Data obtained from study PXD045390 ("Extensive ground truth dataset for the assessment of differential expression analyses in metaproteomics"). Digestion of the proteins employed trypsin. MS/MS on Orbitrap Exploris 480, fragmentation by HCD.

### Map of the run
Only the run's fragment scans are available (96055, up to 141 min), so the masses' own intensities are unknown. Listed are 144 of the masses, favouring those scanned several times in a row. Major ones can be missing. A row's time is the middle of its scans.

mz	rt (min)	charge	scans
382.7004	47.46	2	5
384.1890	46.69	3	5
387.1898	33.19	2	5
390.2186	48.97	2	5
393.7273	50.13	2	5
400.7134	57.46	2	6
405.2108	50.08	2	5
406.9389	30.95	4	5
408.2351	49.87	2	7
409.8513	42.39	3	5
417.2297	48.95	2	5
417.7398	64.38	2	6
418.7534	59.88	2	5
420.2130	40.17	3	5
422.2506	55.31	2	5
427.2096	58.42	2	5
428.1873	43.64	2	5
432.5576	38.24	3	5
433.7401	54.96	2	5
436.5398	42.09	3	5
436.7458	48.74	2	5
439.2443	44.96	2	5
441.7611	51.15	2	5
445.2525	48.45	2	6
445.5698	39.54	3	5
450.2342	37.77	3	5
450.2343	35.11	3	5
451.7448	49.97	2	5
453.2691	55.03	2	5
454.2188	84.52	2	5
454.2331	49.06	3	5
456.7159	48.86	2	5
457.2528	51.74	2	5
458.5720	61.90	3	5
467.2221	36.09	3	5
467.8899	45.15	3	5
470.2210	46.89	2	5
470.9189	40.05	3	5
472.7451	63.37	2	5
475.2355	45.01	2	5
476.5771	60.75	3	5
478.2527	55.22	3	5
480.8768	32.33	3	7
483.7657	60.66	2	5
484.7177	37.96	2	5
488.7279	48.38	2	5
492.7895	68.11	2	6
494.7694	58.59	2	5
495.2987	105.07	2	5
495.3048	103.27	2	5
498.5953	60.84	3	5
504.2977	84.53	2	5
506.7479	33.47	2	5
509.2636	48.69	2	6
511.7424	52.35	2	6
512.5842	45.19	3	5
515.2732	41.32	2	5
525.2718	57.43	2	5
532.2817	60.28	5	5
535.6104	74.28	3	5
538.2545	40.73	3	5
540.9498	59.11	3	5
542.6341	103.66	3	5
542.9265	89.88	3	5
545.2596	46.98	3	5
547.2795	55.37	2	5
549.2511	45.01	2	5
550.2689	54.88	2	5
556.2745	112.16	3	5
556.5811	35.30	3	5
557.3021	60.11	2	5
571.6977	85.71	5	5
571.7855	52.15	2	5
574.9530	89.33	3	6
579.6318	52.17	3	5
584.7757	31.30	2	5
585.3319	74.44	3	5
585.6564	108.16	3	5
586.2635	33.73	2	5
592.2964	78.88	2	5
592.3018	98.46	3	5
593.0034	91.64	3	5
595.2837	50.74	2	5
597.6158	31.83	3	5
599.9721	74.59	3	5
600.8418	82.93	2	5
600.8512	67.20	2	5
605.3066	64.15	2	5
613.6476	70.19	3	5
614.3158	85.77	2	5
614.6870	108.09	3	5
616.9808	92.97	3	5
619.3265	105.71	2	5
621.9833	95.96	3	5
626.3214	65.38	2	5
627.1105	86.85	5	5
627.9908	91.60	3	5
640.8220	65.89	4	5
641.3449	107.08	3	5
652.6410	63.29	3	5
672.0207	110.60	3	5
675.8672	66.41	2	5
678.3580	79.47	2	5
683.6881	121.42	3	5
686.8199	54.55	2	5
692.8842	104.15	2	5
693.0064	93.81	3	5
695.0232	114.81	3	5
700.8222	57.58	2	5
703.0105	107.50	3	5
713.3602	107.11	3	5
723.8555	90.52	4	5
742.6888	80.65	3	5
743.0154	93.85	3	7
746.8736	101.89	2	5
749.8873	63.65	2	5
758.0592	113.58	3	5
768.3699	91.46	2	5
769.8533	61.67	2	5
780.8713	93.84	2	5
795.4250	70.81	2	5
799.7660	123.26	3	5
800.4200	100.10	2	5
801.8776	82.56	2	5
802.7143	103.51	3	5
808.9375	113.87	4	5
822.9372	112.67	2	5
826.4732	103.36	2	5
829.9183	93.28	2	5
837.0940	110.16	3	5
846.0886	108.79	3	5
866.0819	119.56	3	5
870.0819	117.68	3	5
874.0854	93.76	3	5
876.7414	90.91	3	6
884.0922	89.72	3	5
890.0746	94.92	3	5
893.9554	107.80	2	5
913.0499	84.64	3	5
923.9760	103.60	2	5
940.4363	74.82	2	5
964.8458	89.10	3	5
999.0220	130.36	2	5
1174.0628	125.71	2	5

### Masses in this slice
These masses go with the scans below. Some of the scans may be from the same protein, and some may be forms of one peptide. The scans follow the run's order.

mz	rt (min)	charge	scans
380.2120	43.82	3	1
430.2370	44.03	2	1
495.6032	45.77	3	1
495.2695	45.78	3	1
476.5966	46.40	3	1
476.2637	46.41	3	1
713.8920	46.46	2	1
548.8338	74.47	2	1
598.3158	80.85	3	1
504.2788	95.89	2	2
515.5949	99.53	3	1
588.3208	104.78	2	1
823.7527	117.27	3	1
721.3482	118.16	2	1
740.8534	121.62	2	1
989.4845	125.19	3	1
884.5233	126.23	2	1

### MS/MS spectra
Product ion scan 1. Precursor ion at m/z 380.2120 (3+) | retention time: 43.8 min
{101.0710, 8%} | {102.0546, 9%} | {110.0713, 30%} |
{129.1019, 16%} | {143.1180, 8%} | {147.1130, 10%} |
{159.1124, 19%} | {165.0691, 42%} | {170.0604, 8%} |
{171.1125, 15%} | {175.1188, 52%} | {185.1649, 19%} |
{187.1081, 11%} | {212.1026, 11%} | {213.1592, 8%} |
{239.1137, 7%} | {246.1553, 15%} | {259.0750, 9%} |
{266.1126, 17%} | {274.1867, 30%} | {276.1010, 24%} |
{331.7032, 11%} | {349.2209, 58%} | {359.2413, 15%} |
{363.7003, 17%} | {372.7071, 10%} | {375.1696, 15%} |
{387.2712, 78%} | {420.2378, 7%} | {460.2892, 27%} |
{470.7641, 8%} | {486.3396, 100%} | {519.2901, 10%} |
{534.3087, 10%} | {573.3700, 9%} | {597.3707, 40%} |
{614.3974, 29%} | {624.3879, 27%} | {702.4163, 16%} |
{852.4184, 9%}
Best candidate: TPTHELTIAR
Confidence: very strong, 99%
From: Uncharacterized protein (pRL80009, Q1M9J7, Rhizobium johnstonii)
Ions assigned: 102.0546 imm. E | 110.0713 imm. H | 171.1125 a2 | 175.1188 y1 | 246.1553 y2 | 359.2413 y3 | 420.2378 y7^2+ | 460.2892 y4 | 470.7641 y8^2+ | 519.2901 y9^2+ | 573.3700 y5 | 702.4163 y6

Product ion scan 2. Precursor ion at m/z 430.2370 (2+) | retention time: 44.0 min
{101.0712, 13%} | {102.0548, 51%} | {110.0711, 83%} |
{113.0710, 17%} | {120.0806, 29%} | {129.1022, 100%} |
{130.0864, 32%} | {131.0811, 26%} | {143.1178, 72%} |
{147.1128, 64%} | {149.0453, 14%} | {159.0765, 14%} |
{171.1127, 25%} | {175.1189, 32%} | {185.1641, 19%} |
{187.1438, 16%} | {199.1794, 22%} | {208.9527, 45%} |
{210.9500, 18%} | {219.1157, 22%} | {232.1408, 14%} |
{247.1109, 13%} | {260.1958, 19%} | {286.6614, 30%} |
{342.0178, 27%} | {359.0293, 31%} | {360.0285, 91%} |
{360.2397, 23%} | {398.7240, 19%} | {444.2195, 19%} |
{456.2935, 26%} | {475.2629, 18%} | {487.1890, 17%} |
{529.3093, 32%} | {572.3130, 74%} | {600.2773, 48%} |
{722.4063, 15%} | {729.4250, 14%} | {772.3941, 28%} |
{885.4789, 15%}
Best candidate: HGYELIK
Confidence: strong, 95%
From: PadR family transcriptional regulator (RL3559, Q1MDD0, Rhizobium johnstonii)
Ions assigned: 102.0548 imm. E | 110.0711 imm. H | 129.1022 y1-18 | 130.0864 y1-17 | 147.1128 y1 | 260.1958 y2 | 487.1890 b4 | 600.2773 b5 | 722.4063 y6
Further peaks fit a co-eluting peptide: GTM[+15.9949]VLAEPDGRK, charge 3, m/z 430.55; its peaks: 159.0765 b2 | 475.2629 y4 | 572.3130 y5 | 772.3941 y7 | 885.4789 y8

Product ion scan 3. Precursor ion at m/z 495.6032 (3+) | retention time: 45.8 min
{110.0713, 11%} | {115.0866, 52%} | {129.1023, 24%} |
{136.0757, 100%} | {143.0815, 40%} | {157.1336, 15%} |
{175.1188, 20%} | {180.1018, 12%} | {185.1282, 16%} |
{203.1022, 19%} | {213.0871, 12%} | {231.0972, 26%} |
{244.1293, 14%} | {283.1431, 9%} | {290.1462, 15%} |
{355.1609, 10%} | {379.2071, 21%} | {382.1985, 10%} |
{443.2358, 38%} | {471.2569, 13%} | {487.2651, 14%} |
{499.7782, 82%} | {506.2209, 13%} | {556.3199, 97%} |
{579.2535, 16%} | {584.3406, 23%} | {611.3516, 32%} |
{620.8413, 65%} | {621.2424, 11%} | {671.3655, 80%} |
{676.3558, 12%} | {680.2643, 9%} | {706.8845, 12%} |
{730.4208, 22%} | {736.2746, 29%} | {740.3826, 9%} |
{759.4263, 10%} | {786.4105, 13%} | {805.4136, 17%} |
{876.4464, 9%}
Best candidate: AATEILQGGRPGTRG as its M+1 isotope
Confidence: very strong, 99%
From: PadR family transcriptional regulator (RL3559, Q1MDD0, Rhizobium johnstonii)
Ions assigned: 115.0866 a2 | 143.0815 b2 | 203.1022 internal TE-28 | 213.0871 internal TE-18 | 231.0972 internal TE | 244.1293 b3 | 355.1609 b4-18 | 379.2071 y8^2+ | 443.2358 y9^2+ | 487.2651 y5 | 499.7782 y10^2+ | 556.3199 y11^2+ | 620.8413 y12^2+ | 671.3655 y13^2+ | 706.8845 y14^2+ | 740.3826 y8-17

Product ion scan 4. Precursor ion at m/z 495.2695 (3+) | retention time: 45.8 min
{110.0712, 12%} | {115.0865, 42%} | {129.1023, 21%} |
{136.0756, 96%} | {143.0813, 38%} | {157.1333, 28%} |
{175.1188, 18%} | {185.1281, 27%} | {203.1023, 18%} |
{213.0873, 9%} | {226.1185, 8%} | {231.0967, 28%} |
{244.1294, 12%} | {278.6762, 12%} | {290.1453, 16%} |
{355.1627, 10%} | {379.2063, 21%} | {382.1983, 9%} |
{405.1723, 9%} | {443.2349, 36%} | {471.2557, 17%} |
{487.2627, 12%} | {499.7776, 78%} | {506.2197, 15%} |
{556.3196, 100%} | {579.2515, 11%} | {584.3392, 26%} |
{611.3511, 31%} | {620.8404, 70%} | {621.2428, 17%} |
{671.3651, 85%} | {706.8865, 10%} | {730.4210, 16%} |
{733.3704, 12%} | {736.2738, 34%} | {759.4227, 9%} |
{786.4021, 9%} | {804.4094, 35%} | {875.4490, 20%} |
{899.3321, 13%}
Best candidate: AATEILQGGRPGTRG
Confidence: very strong, 99%
From: PadR family transcriptional regulator (RL3559, Q1MDD0, Rhizobium johnstonii)
Ions assigned: 115.0865 a2 | 143.0813 b2 | 203.1023 internal TE-28 | 213.0873 internal TE-18 | 226.1185 b3-18 | 231.0967 internal TE | 244.1294 b3 | 355.1627 b4-18 | 379.2063 y8^2+ | 443.2349 y9^2+ | 487.2627 y5 | 499.7776 y10^2+ | 556.3196 y11^2+ | 620.8404 y12^2+ | 671.3651 y13^2+ | 706.8865 y14^2+
Further peaks fit a co-eluting peptide: AGKDVLYDDTDDR, charge 3, m/z 494.89; its peaks: 175.1188 y1 | 290.1453 y2 | 405.1723 y3 | 471.2557 b5 | 506.2197 y4 | 584.3392 b6 | 621.2428 y5 | 736.2738 y6 | 899.3321 y7

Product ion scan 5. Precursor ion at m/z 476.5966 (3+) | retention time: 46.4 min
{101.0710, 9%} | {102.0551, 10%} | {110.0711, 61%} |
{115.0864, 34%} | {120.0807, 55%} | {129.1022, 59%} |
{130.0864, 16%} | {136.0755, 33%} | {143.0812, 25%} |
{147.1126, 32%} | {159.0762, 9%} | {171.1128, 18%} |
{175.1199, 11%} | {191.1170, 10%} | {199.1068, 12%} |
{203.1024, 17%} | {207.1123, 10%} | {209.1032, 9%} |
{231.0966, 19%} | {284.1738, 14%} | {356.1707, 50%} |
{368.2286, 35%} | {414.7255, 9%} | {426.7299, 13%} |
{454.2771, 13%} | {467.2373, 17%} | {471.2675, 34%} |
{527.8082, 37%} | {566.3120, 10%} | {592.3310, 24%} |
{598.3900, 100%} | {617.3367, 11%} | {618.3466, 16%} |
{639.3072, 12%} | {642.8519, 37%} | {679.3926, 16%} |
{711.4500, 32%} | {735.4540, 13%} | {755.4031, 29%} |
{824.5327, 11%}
Best candidate: AATEILQGGRPGTR as its M+1 isotope
Confidence: strong, 90%
From: PadR family transcriptional regulator (RL3559, Q1MDD0, Rhizobium johnstonii)
Ions assigned: 101.0710 imm. Q | 102.0551 imm. E | 115.0864 a2 | 143.0812 b2 | 175.1199 y1 | 207.1123 y4-17^2+ | 414.7255 y8^2+ | 471.2675 y9^2+ | 527.8082 y10^2+ | 592.3310 y11^2+ | 642.8519 y12^2+

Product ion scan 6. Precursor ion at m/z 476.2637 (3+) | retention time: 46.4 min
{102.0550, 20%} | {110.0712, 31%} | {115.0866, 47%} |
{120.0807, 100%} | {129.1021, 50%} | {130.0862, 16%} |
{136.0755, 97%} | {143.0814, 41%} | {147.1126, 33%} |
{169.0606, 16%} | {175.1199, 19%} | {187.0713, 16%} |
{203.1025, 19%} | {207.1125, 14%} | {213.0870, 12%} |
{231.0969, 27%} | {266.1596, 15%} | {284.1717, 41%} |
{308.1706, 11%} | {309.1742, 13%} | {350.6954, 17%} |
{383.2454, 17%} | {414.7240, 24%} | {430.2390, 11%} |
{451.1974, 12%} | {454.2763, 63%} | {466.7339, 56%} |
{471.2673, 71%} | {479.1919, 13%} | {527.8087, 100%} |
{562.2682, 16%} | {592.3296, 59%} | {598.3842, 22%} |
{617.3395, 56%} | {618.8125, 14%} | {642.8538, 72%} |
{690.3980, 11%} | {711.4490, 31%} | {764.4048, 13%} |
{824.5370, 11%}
Relative to scan 4, this peptide measures about 57.02 Da lighter. The peaks in common include scan 4's b2. Moved by the same mass, divided by the ion's charge: scan 4's y5 to 430.2390 (y4 here), y8^2+ to 350.6954 (y7^2+ here), y9^2+ to 414.7240 (y8^2+ here), y10^2+ to 471.2673 (y9^2+ here), y11^2+ to 527.8087 (y10^2+ here).
Best candidate: AATEILQGGRPGTR
Confidence: very strong, 99%
From: PadR family transcriptional regulator (RL3559, Q1MDD0, Rhizobium johnstonii)
Ions assigned: 102.0550 imm. E | 115.0866 a2 | 143.0814 b2 | 175.1199 y1 | 207.1125 y4-17^2+ | 350.6954 y7^2+ | 414.7240 y8^2+ | 430.2390 y4 | 471.2673 y9^2+ | 527.8087 y10^2+ | 592.3296 y11^2+ | 642.8538 y12^2+

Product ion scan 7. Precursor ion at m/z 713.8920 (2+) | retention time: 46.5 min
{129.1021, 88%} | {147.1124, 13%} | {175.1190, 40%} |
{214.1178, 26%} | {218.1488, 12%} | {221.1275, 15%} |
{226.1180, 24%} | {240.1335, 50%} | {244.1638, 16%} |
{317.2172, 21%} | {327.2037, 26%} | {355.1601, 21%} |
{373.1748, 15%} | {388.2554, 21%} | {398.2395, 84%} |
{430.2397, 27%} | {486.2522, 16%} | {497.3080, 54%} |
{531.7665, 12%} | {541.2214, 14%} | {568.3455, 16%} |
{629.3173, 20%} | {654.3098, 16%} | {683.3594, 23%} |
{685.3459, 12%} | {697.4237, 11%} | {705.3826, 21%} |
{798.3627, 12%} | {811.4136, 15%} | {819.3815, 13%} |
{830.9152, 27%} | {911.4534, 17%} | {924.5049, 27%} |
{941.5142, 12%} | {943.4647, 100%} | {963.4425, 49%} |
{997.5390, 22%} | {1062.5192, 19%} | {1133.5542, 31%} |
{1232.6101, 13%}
Best candidate: AATEILQGGRPGTR
Confidence: strong, 90%
From: PadR family transcriptional regulator (RL3559, Q1MDD0, Rhizobium johnstonii)
Ions assigned: 175.1190 y1 | 226.1180 b3-18 | 355.1601 b4-18 | 373.1748 b4 | 430.2397 y4 | 486.2522 b5 | 683.3594 y7-17 | 705.3826 precursor-17^2+ | 811.4136 y8-17 | 924.5049 y9-17 | 941.5142 y9 | 997.5390 b10

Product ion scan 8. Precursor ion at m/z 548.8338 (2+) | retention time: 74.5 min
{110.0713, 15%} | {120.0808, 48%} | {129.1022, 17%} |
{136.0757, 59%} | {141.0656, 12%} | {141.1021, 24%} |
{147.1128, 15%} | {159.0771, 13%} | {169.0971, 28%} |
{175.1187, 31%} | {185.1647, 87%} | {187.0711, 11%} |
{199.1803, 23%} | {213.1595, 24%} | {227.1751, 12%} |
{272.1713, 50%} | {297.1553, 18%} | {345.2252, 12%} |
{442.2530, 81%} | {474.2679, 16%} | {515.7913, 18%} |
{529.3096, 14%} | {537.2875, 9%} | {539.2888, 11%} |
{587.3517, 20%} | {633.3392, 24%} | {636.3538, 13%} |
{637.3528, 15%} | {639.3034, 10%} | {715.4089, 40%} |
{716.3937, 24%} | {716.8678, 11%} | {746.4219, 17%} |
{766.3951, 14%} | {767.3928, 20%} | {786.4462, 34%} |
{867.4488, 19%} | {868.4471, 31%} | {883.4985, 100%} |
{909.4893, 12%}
Best candidate: VIPAQLEGIR as its M+1 isotope
Confidence: very strong, 99%
From: S-adenosylmethionine:tRNA ribosyltransferase-isomerase (queA, Q1MGM3, Rhizobium johnstonii)
Ions assigned: 141.1021 internal PA-28 | 159.0771 internal EG-28 | 169.0971 internal PA | 175.1187 y1 | 185.1647 a2 | 187.0711 internal EG | 213.1595 b2 | 297.1553 internal PAQ | 345.2252 y3 | 442.2530 y8^2+ | 474.2679 y4 | 587.3517 y5 | 715.4089 y6 | 786.4462 y7 | 883.4985 y8

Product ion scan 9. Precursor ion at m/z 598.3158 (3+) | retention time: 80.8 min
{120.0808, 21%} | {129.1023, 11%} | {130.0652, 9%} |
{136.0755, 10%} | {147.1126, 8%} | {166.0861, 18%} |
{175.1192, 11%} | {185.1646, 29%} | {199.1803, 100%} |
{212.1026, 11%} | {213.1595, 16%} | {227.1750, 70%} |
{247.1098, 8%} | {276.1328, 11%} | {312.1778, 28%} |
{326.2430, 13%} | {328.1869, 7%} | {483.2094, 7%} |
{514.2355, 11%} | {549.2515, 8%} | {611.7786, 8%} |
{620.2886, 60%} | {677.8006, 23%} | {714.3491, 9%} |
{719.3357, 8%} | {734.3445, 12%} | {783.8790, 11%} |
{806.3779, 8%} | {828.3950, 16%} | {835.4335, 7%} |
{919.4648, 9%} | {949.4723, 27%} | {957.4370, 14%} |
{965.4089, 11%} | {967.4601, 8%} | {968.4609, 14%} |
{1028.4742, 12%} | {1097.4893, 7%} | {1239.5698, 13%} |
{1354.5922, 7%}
Best candidate: LLVIDPNAENSLSDHR
Confidence: strong, 90%
From: S-adenosylmethionine:tRNA ribosyltransferase-isomerase (queA, Q1MGM3, Rhizobium johnstonii)
Ions assigned: 175.1192 y1 | 185.1646 internal LV-28 | 199.1803 a2 | 212.1026 internal PN | 213.1595 internal LV | 227.1750 b2 | 312.1778 y2 | 326.2430 b3 | 328.1869 internal VID | 514.2355 y4 | 611.7786 y11-17^2+ | 620.2886 y11^2+ | 677.8006 y12^2+ | 714.3491 y6 | 734.3445 y13^2+ | 783.8790 y14^2+ | 828.3950 y7 | 957.4370 y8 | 1028.4742 y9 | 1239.5698 y11 | 1354.5922 y12

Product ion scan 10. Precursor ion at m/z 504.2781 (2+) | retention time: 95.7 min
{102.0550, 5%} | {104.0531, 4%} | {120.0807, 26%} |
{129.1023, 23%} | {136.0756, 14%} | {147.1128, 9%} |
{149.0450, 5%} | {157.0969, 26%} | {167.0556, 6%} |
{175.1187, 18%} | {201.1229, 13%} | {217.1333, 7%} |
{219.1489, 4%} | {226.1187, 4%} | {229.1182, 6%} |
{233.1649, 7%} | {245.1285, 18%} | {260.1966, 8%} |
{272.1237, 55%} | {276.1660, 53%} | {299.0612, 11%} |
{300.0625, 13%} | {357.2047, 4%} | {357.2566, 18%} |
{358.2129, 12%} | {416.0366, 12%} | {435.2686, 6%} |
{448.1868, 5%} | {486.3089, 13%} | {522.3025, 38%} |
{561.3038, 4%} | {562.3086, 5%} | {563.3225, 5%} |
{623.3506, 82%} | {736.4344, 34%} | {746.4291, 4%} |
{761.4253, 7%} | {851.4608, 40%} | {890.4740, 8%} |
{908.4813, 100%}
Best candidate: VGDLTSFLR
Confidence: very strong, 99%
From: S-adenosylmethionine:tRNA ribosyltransferase-isomerase (queA, Q1MGM3, Rhizobium johnstonii)
Ions assigned: 120.0807 imm. F | 129.1023 a2 | 157.0969 b2 | 175.1187 y1 | 201.1229 internal DL-28 | 229.1182 internal DL | 272.1237 b3 | 435.2686 y3 | 522.3025 y4 | 623.3506 y5 | 736.4344 y6 | 851.4608 y7 | 890.4740 y8-18 | 908.4813 y8

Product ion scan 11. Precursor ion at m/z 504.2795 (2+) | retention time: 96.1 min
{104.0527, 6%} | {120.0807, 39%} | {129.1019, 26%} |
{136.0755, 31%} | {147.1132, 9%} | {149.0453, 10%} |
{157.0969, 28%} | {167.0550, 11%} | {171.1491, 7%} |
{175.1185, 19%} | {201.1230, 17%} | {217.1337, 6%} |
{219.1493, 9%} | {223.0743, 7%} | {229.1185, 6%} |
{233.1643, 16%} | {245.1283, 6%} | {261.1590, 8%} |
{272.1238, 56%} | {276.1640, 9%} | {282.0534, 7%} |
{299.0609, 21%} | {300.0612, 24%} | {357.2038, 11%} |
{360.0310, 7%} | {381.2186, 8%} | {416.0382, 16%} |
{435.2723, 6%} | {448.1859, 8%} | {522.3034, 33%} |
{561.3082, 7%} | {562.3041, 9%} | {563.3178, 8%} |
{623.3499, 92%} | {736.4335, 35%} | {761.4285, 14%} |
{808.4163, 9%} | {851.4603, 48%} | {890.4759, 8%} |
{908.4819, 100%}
The same precursor as scan 10 and at about the same time. Recurring here: that scan's b3, y1, y3, y4, y5, y6, y7 and y8.
Best candidate: VGDLTSFLR
Confidence: very strong, 99%
From: S-adenosylmethionine:tRNA ribosyltransferase-isomerase (queA, Q1MGM3, Rhizobium johnstonii)
Ions assigned: 120.0807 imm. F | 129.1019 a2 | 157.0969 b2 | 175.1185 y1 | 201.1230 internal DL-28 | 229.1185 internal DL | 233.1643 internal FL-28 | 261.1590 internal FL | 272.1238 b3 | 435.2723 y3 | 522.3034 y4 | 623.3499 y5 | 736.4335 y6 | 851.4603 y7 | 890.4759 y8-18 | 908.4819 y8

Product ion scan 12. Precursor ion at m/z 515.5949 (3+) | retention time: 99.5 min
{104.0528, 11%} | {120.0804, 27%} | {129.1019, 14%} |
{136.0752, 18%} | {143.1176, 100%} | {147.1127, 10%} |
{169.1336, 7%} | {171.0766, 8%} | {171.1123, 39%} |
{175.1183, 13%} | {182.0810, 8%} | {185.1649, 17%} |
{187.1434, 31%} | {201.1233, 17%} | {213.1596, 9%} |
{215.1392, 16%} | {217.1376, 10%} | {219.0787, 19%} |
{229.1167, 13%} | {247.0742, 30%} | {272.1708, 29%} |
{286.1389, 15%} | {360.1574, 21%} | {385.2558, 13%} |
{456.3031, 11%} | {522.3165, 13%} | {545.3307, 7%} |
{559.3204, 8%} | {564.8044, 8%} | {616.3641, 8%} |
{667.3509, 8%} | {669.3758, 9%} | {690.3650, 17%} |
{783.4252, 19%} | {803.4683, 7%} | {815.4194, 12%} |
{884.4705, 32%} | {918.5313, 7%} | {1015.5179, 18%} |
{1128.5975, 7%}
Best candidate: AVDMLMTNFHLPR
Confidence: very strong, 99%
From: S-adenosylmethionine:tRNA ribosyltransferase-isomerase (queA, Q1MGM3, Rhizobium johnstonii)
Ions assigned: 104.0528 imm. M | 120.0804 imm. F | 143.1176 a2 | 171.1123 b2 | 175.1183 y1 | 219.0787 internal DM-28 | 247.0742 internal DM | 272.1708 y2 | 286.1389 b3 | 360.1574 internal DML | 385.2558 y3 | 522.3165 y4 | 564.8044 y9^2+ | 669.3758 y5 | 783.4252 y6 | 884.4705 y7 | 1015.5179 y8 | 1128.5975 y9

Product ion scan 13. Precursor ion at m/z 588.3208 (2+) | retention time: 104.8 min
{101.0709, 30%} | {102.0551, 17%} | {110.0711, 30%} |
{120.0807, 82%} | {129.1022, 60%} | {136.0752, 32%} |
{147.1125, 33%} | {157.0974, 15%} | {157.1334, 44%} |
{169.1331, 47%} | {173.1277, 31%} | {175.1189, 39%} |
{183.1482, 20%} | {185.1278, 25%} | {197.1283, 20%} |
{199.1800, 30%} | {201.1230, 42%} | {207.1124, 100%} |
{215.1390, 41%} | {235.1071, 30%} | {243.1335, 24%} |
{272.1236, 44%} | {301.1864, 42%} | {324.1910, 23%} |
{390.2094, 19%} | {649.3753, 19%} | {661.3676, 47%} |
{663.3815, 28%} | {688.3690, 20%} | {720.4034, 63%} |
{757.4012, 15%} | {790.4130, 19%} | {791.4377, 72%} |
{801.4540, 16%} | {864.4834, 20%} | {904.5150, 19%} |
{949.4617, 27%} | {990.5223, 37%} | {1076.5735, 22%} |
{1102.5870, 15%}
Best candidate: VGDLAAFDLVR
Confidence: strong, 90%
From: Guanylate/adenylate cyclase (pRL120502, Q1M3W3, Rhizobium johnstonii)
Ions assigned: 120.0807 imm. F | 129.1022 a2 | 157.0974 b2 | 175.1189 y1 | 272.1236 b3 | 720.4034 y6 | 791.4377 y7 | 904.5150 y8 | 1076.5735 y10

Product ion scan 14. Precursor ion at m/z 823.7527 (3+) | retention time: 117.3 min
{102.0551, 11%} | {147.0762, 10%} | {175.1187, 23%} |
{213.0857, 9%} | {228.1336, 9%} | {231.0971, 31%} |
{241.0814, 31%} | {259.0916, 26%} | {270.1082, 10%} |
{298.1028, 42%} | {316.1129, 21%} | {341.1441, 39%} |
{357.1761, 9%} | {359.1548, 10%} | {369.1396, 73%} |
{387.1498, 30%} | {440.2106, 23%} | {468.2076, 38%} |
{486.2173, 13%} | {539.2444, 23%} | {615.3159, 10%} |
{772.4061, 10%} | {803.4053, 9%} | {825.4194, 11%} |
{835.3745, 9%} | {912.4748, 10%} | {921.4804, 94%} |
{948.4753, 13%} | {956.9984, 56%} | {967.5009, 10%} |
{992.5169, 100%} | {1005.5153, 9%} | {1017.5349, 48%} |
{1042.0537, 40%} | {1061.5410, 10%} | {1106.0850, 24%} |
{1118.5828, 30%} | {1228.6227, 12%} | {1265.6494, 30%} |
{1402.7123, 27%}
Best candidate: EEGAVAAPTAGLHFTPGLFEALDR
Confidence: strong, 90%
From: S-adenosylmethionine:tRNA ribosyltransferase-isomerase (queA, Q1MGM3, Rhizobium johnstonii)
Ions assigned: 102.0551 a1 | 175.1187 y1 | 228.1336 internal GAV | 231.0971 a2 | 241.0814 b2-18 | 259.0916 b2 | 298.1028 b3-18 | 316.1129 b3 | 357.1761 internal EGAV | 359.1548 a4 | 369.1396 b4-18 | 387.1498 b4 | 468.2076 b5-18 | 486.2173 b5 | 539.2444 b6-18 | 615.3159 internal PGLFEA | 912.4748 y17-18^2+ | 921.4804 y17^2+ | 948.4753 y18-17^2+ | 956.9984 y18^2+ | 992.5169 y19^2+ | 1017.5349 y9 | 1042.0537 y20^2+ | 1106.0850 y22^2+ | 1118.5828 y10 | 1265.6494 y11 | 1402.7123 y12

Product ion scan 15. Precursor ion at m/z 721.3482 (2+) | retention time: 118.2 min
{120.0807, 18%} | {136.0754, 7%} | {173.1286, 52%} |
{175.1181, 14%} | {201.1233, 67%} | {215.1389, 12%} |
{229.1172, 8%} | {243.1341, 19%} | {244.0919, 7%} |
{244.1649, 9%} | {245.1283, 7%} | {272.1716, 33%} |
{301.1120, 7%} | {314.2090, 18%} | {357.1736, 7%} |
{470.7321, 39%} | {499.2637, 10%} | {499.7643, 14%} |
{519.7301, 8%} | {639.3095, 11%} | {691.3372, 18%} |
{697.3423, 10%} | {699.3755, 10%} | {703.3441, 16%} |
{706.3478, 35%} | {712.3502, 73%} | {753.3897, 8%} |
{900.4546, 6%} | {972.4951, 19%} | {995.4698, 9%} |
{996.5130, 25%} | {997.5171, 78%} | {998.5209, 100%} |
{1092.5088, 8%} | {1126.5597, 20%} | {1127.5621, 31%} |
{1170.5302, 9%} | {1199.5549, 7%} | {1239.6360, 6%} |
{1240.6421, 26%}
Best candidate: not identified

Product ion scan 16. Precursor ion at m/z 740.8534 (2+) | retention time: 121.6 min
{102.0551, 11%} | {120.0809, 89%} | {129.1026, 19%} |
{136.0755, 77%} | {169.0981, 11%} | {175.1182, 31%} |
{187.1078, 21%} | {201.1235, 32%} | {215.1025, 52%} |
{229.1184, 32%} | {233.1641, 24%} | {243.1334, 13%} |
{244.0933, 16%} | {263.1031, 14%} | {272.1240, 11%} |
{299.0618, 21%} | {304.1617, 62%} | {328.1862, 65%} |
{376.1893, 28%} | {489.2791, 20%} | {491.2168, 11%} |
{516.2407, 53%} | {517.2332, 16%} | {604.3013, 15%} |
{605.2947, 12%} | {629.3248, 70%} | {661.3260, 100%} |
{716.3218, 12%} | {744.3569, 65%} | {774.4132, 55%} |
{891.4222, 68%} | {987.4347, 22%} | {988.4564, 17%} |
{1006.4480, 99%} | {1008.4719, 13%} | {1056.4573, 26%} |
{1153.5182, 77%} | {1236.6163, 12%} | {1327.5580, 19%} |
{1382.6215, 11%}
Best candidate: VDLFDFDLPDER
Confidence: very strong, 99%
From: S-adenosylmethionine:tRNA ribosyltransferase-isomerase (queA, Q1MGM3, Rhizobium johnstonii)
Ions assigned: 102.0551 imm. E | 120.0809 imm. F | 175.1182 y1 | 187.1078 a2 | 201.1235 internal DL-28 | 215.1025 b2 | 229.1184 internal DL | 263.1031 internal FD | 304.1617 y2 | 328.1862 b3 | 376.1893 internal DLF | 491.2168 internal DLFD | 516.2407 y4 | 629.3248 y5 | 744.3569 y6 | 891.4222 y7 | 1006.4480 y8 | 1153.5182 y9

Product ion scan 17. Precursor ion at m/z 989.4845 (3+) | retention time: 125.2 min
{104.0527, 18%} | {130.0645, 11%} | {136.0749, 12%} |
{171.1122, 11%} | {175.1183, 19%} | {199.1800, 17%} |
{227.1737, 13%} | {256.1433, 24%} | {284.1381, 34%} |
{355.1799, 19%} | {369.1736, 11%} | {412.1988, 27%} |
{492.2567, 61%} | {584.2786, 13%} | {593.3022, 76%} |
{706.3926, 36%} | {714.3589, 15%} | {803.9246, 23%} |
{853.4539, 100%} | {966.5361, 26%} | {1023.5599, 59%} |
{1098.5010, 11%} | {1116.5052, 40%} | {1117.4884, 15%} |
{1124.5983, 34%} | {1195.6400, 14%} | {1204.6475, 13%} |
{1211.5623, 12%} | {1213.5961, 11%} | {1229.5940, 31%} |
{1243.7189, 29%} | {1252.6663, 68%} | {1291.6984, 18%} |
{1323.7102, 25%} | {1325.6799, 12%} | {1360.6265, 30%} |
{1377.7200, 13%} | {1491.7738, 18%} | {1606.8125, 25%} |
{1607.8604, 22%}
Best candidate: LIESAAEESGEIMPWAGATGIFITPGYR
Confidence: strong, 90%
From: S-adenosylmethionine:tRNA ribosyltransferase-isomerase (queA, Q1MGM3, Rhizobium johnstonii)
Ions assigned: 104.0527 imm. M | 136.0749 imm. Y | 171.1122 internal GI | 175.1183 y1 | 199.1800 a2 | 227.1737 b2 | 256.1433 internal PW-28 | 284.1381 internal PW | 412.1988 internal PWAG | 492.2567 y4 | 584.2786 internal PWAGAT | 593.3022 y5 | 706.3926 y6 | 714.3589 b7 | 803.9246 y15^2+ | 853.4539 y7 | 966.5361 y8 | 1023.5599 y9 | 1098.5010 b11-18 | 1116.5052 b11 | 1124.5983 y10 | 1195.6400 y11 | 1211.5623 b12-18 | 1229.5940 b12 | 1252.6663 y12 | 1323.7102 y13 | 1360.6265 b13 | 1491.7738 y14-18 | 1606.8125 y15

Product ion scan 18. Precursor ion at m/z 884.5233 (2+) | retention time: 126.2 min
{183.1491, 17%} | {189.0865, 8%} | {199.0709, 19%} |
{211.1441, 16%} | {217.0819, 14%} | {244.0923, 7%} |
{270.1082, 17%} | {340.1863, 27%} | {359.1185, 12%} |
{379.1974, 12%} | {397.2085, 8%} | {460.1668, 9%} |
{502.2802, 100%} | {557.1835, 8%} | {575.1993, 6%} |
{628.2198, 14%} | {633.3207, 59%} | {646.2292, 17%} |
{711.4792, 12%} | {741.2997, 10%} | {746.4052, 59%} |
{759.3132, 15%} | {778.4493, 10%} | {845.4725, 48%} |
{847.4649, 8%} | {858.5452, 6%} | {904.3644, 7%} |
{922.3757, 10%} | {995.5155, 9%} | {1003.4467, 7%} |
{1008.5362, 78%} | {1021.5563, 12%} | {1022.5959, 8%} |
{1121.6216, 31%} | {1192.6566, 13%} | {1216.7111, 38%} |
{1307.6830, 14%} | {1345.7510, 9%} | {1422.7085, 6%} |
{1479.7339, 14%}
Best candidate: LVPIEPNFFPIGLAIK
Confidence: strong, 90%
From: DUF4334 domain-containing protein (RL1001, Q1MKK7, Rhizobium johnstonii)
Ions assigned: 711.4792 y7 | 746.4052 b7-17 | 778.4493 y14^2+ | 858.5452 y8 | 1216.7111 y11 | 1345.7510 y12
Further peaks fit a co-eluting peptide: DTAGDDALYVLMPMRV, charge 2, m/z 883.93; its peaks: 217.0819 b2 | 460.1668 b5 | 502.2802 y4 | 575.1993 b6 | 633.3207 y5 | 646.2292 b7 | 759.3132 b8 | 845.4725 y7 | 922.3757 b9 | 1008.5362 y8 | 1121.6216 y9 | 1192.6566 y10 | 1307.6830 y11 | 1422.7085 y12 | 1479.7339 y13

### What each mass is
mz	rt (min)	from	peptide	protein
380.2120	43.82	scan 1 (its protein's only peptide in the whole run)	TPTHELTIAR	Uncharacterized protein (Q1M9J7) (rests on one peptide)
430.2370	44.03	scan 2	HGYELIK	PadR family transcriptional regulator (Q1MDD0)
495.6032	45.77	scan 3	AATEILQGGRPGTRG as its M+1 isotope	PadR family transcriptional regulator (Q1MDD0)
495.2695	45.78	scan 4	AATEILQGGRPGTRG	PadR family transcriptional regulator (Q1MDD0)
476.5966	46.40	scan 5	AATEILQGGRPGTR as its M+1 isotope	PadR family transcriptional regulator (Q1MDD0)
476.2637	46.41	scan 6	AATEILQGGRPGTR	PadR family transcriptional regulator (Q1MDD0)
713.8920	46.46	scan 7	AATEILQGGRPGTR	PadR family transcriptional regulator (Q1MDD0)
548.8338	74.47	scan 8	VIPAQLEGIR as its M+1 isotope	queA
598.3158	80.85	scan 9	LLVIDPNAENSLSDHR	queA
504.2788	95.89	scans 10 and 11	VGDLTSFLR	queA
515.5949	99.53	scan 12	AVDMLMTNFHLPR	queA
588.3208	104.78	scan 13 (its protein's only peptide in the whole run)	VGDLAAFDLVR	Guanylate/adenylate cyclase (Q1M3W3) (rests on one peptide)
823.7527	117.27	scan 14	EEGAVAAPTAGLHFTPGLFEALDR	queA
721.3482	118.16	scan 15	unlabelled	-
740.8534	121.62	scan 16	VDLFDFDLPDER	queA
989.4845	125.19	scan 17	LIESAAEESGEIMPWAGATGIFITPGYR	queA
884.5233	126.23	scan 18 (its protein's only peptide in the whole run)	LVPIEPNFFPIGLAIK	DUF4334 domain-containing protein (Q1MKK7) (rests on one peptide)

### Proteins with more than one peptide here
- Scans 2, 3, 4, 5, 6 and 7: 3 peptides of PadR family transcriptional regulator (RL3559, Q1MDD0, Rhizobium johnstonii). These scans cover residues 38-44 and 177-191 of its 191 residues.
- Scans 8, 9, 10, 11, 12, 14, 16 and 17: 7 peptides of S-adenosylmethionine:tRNA ribosyltransferase-isomerase (queA, Q1MGM3, Rhizobium johnstonii). These scans cover residues 3-14, 28-52, 64-73, 187-210, 275-302 and 305-317 of its 361 residues.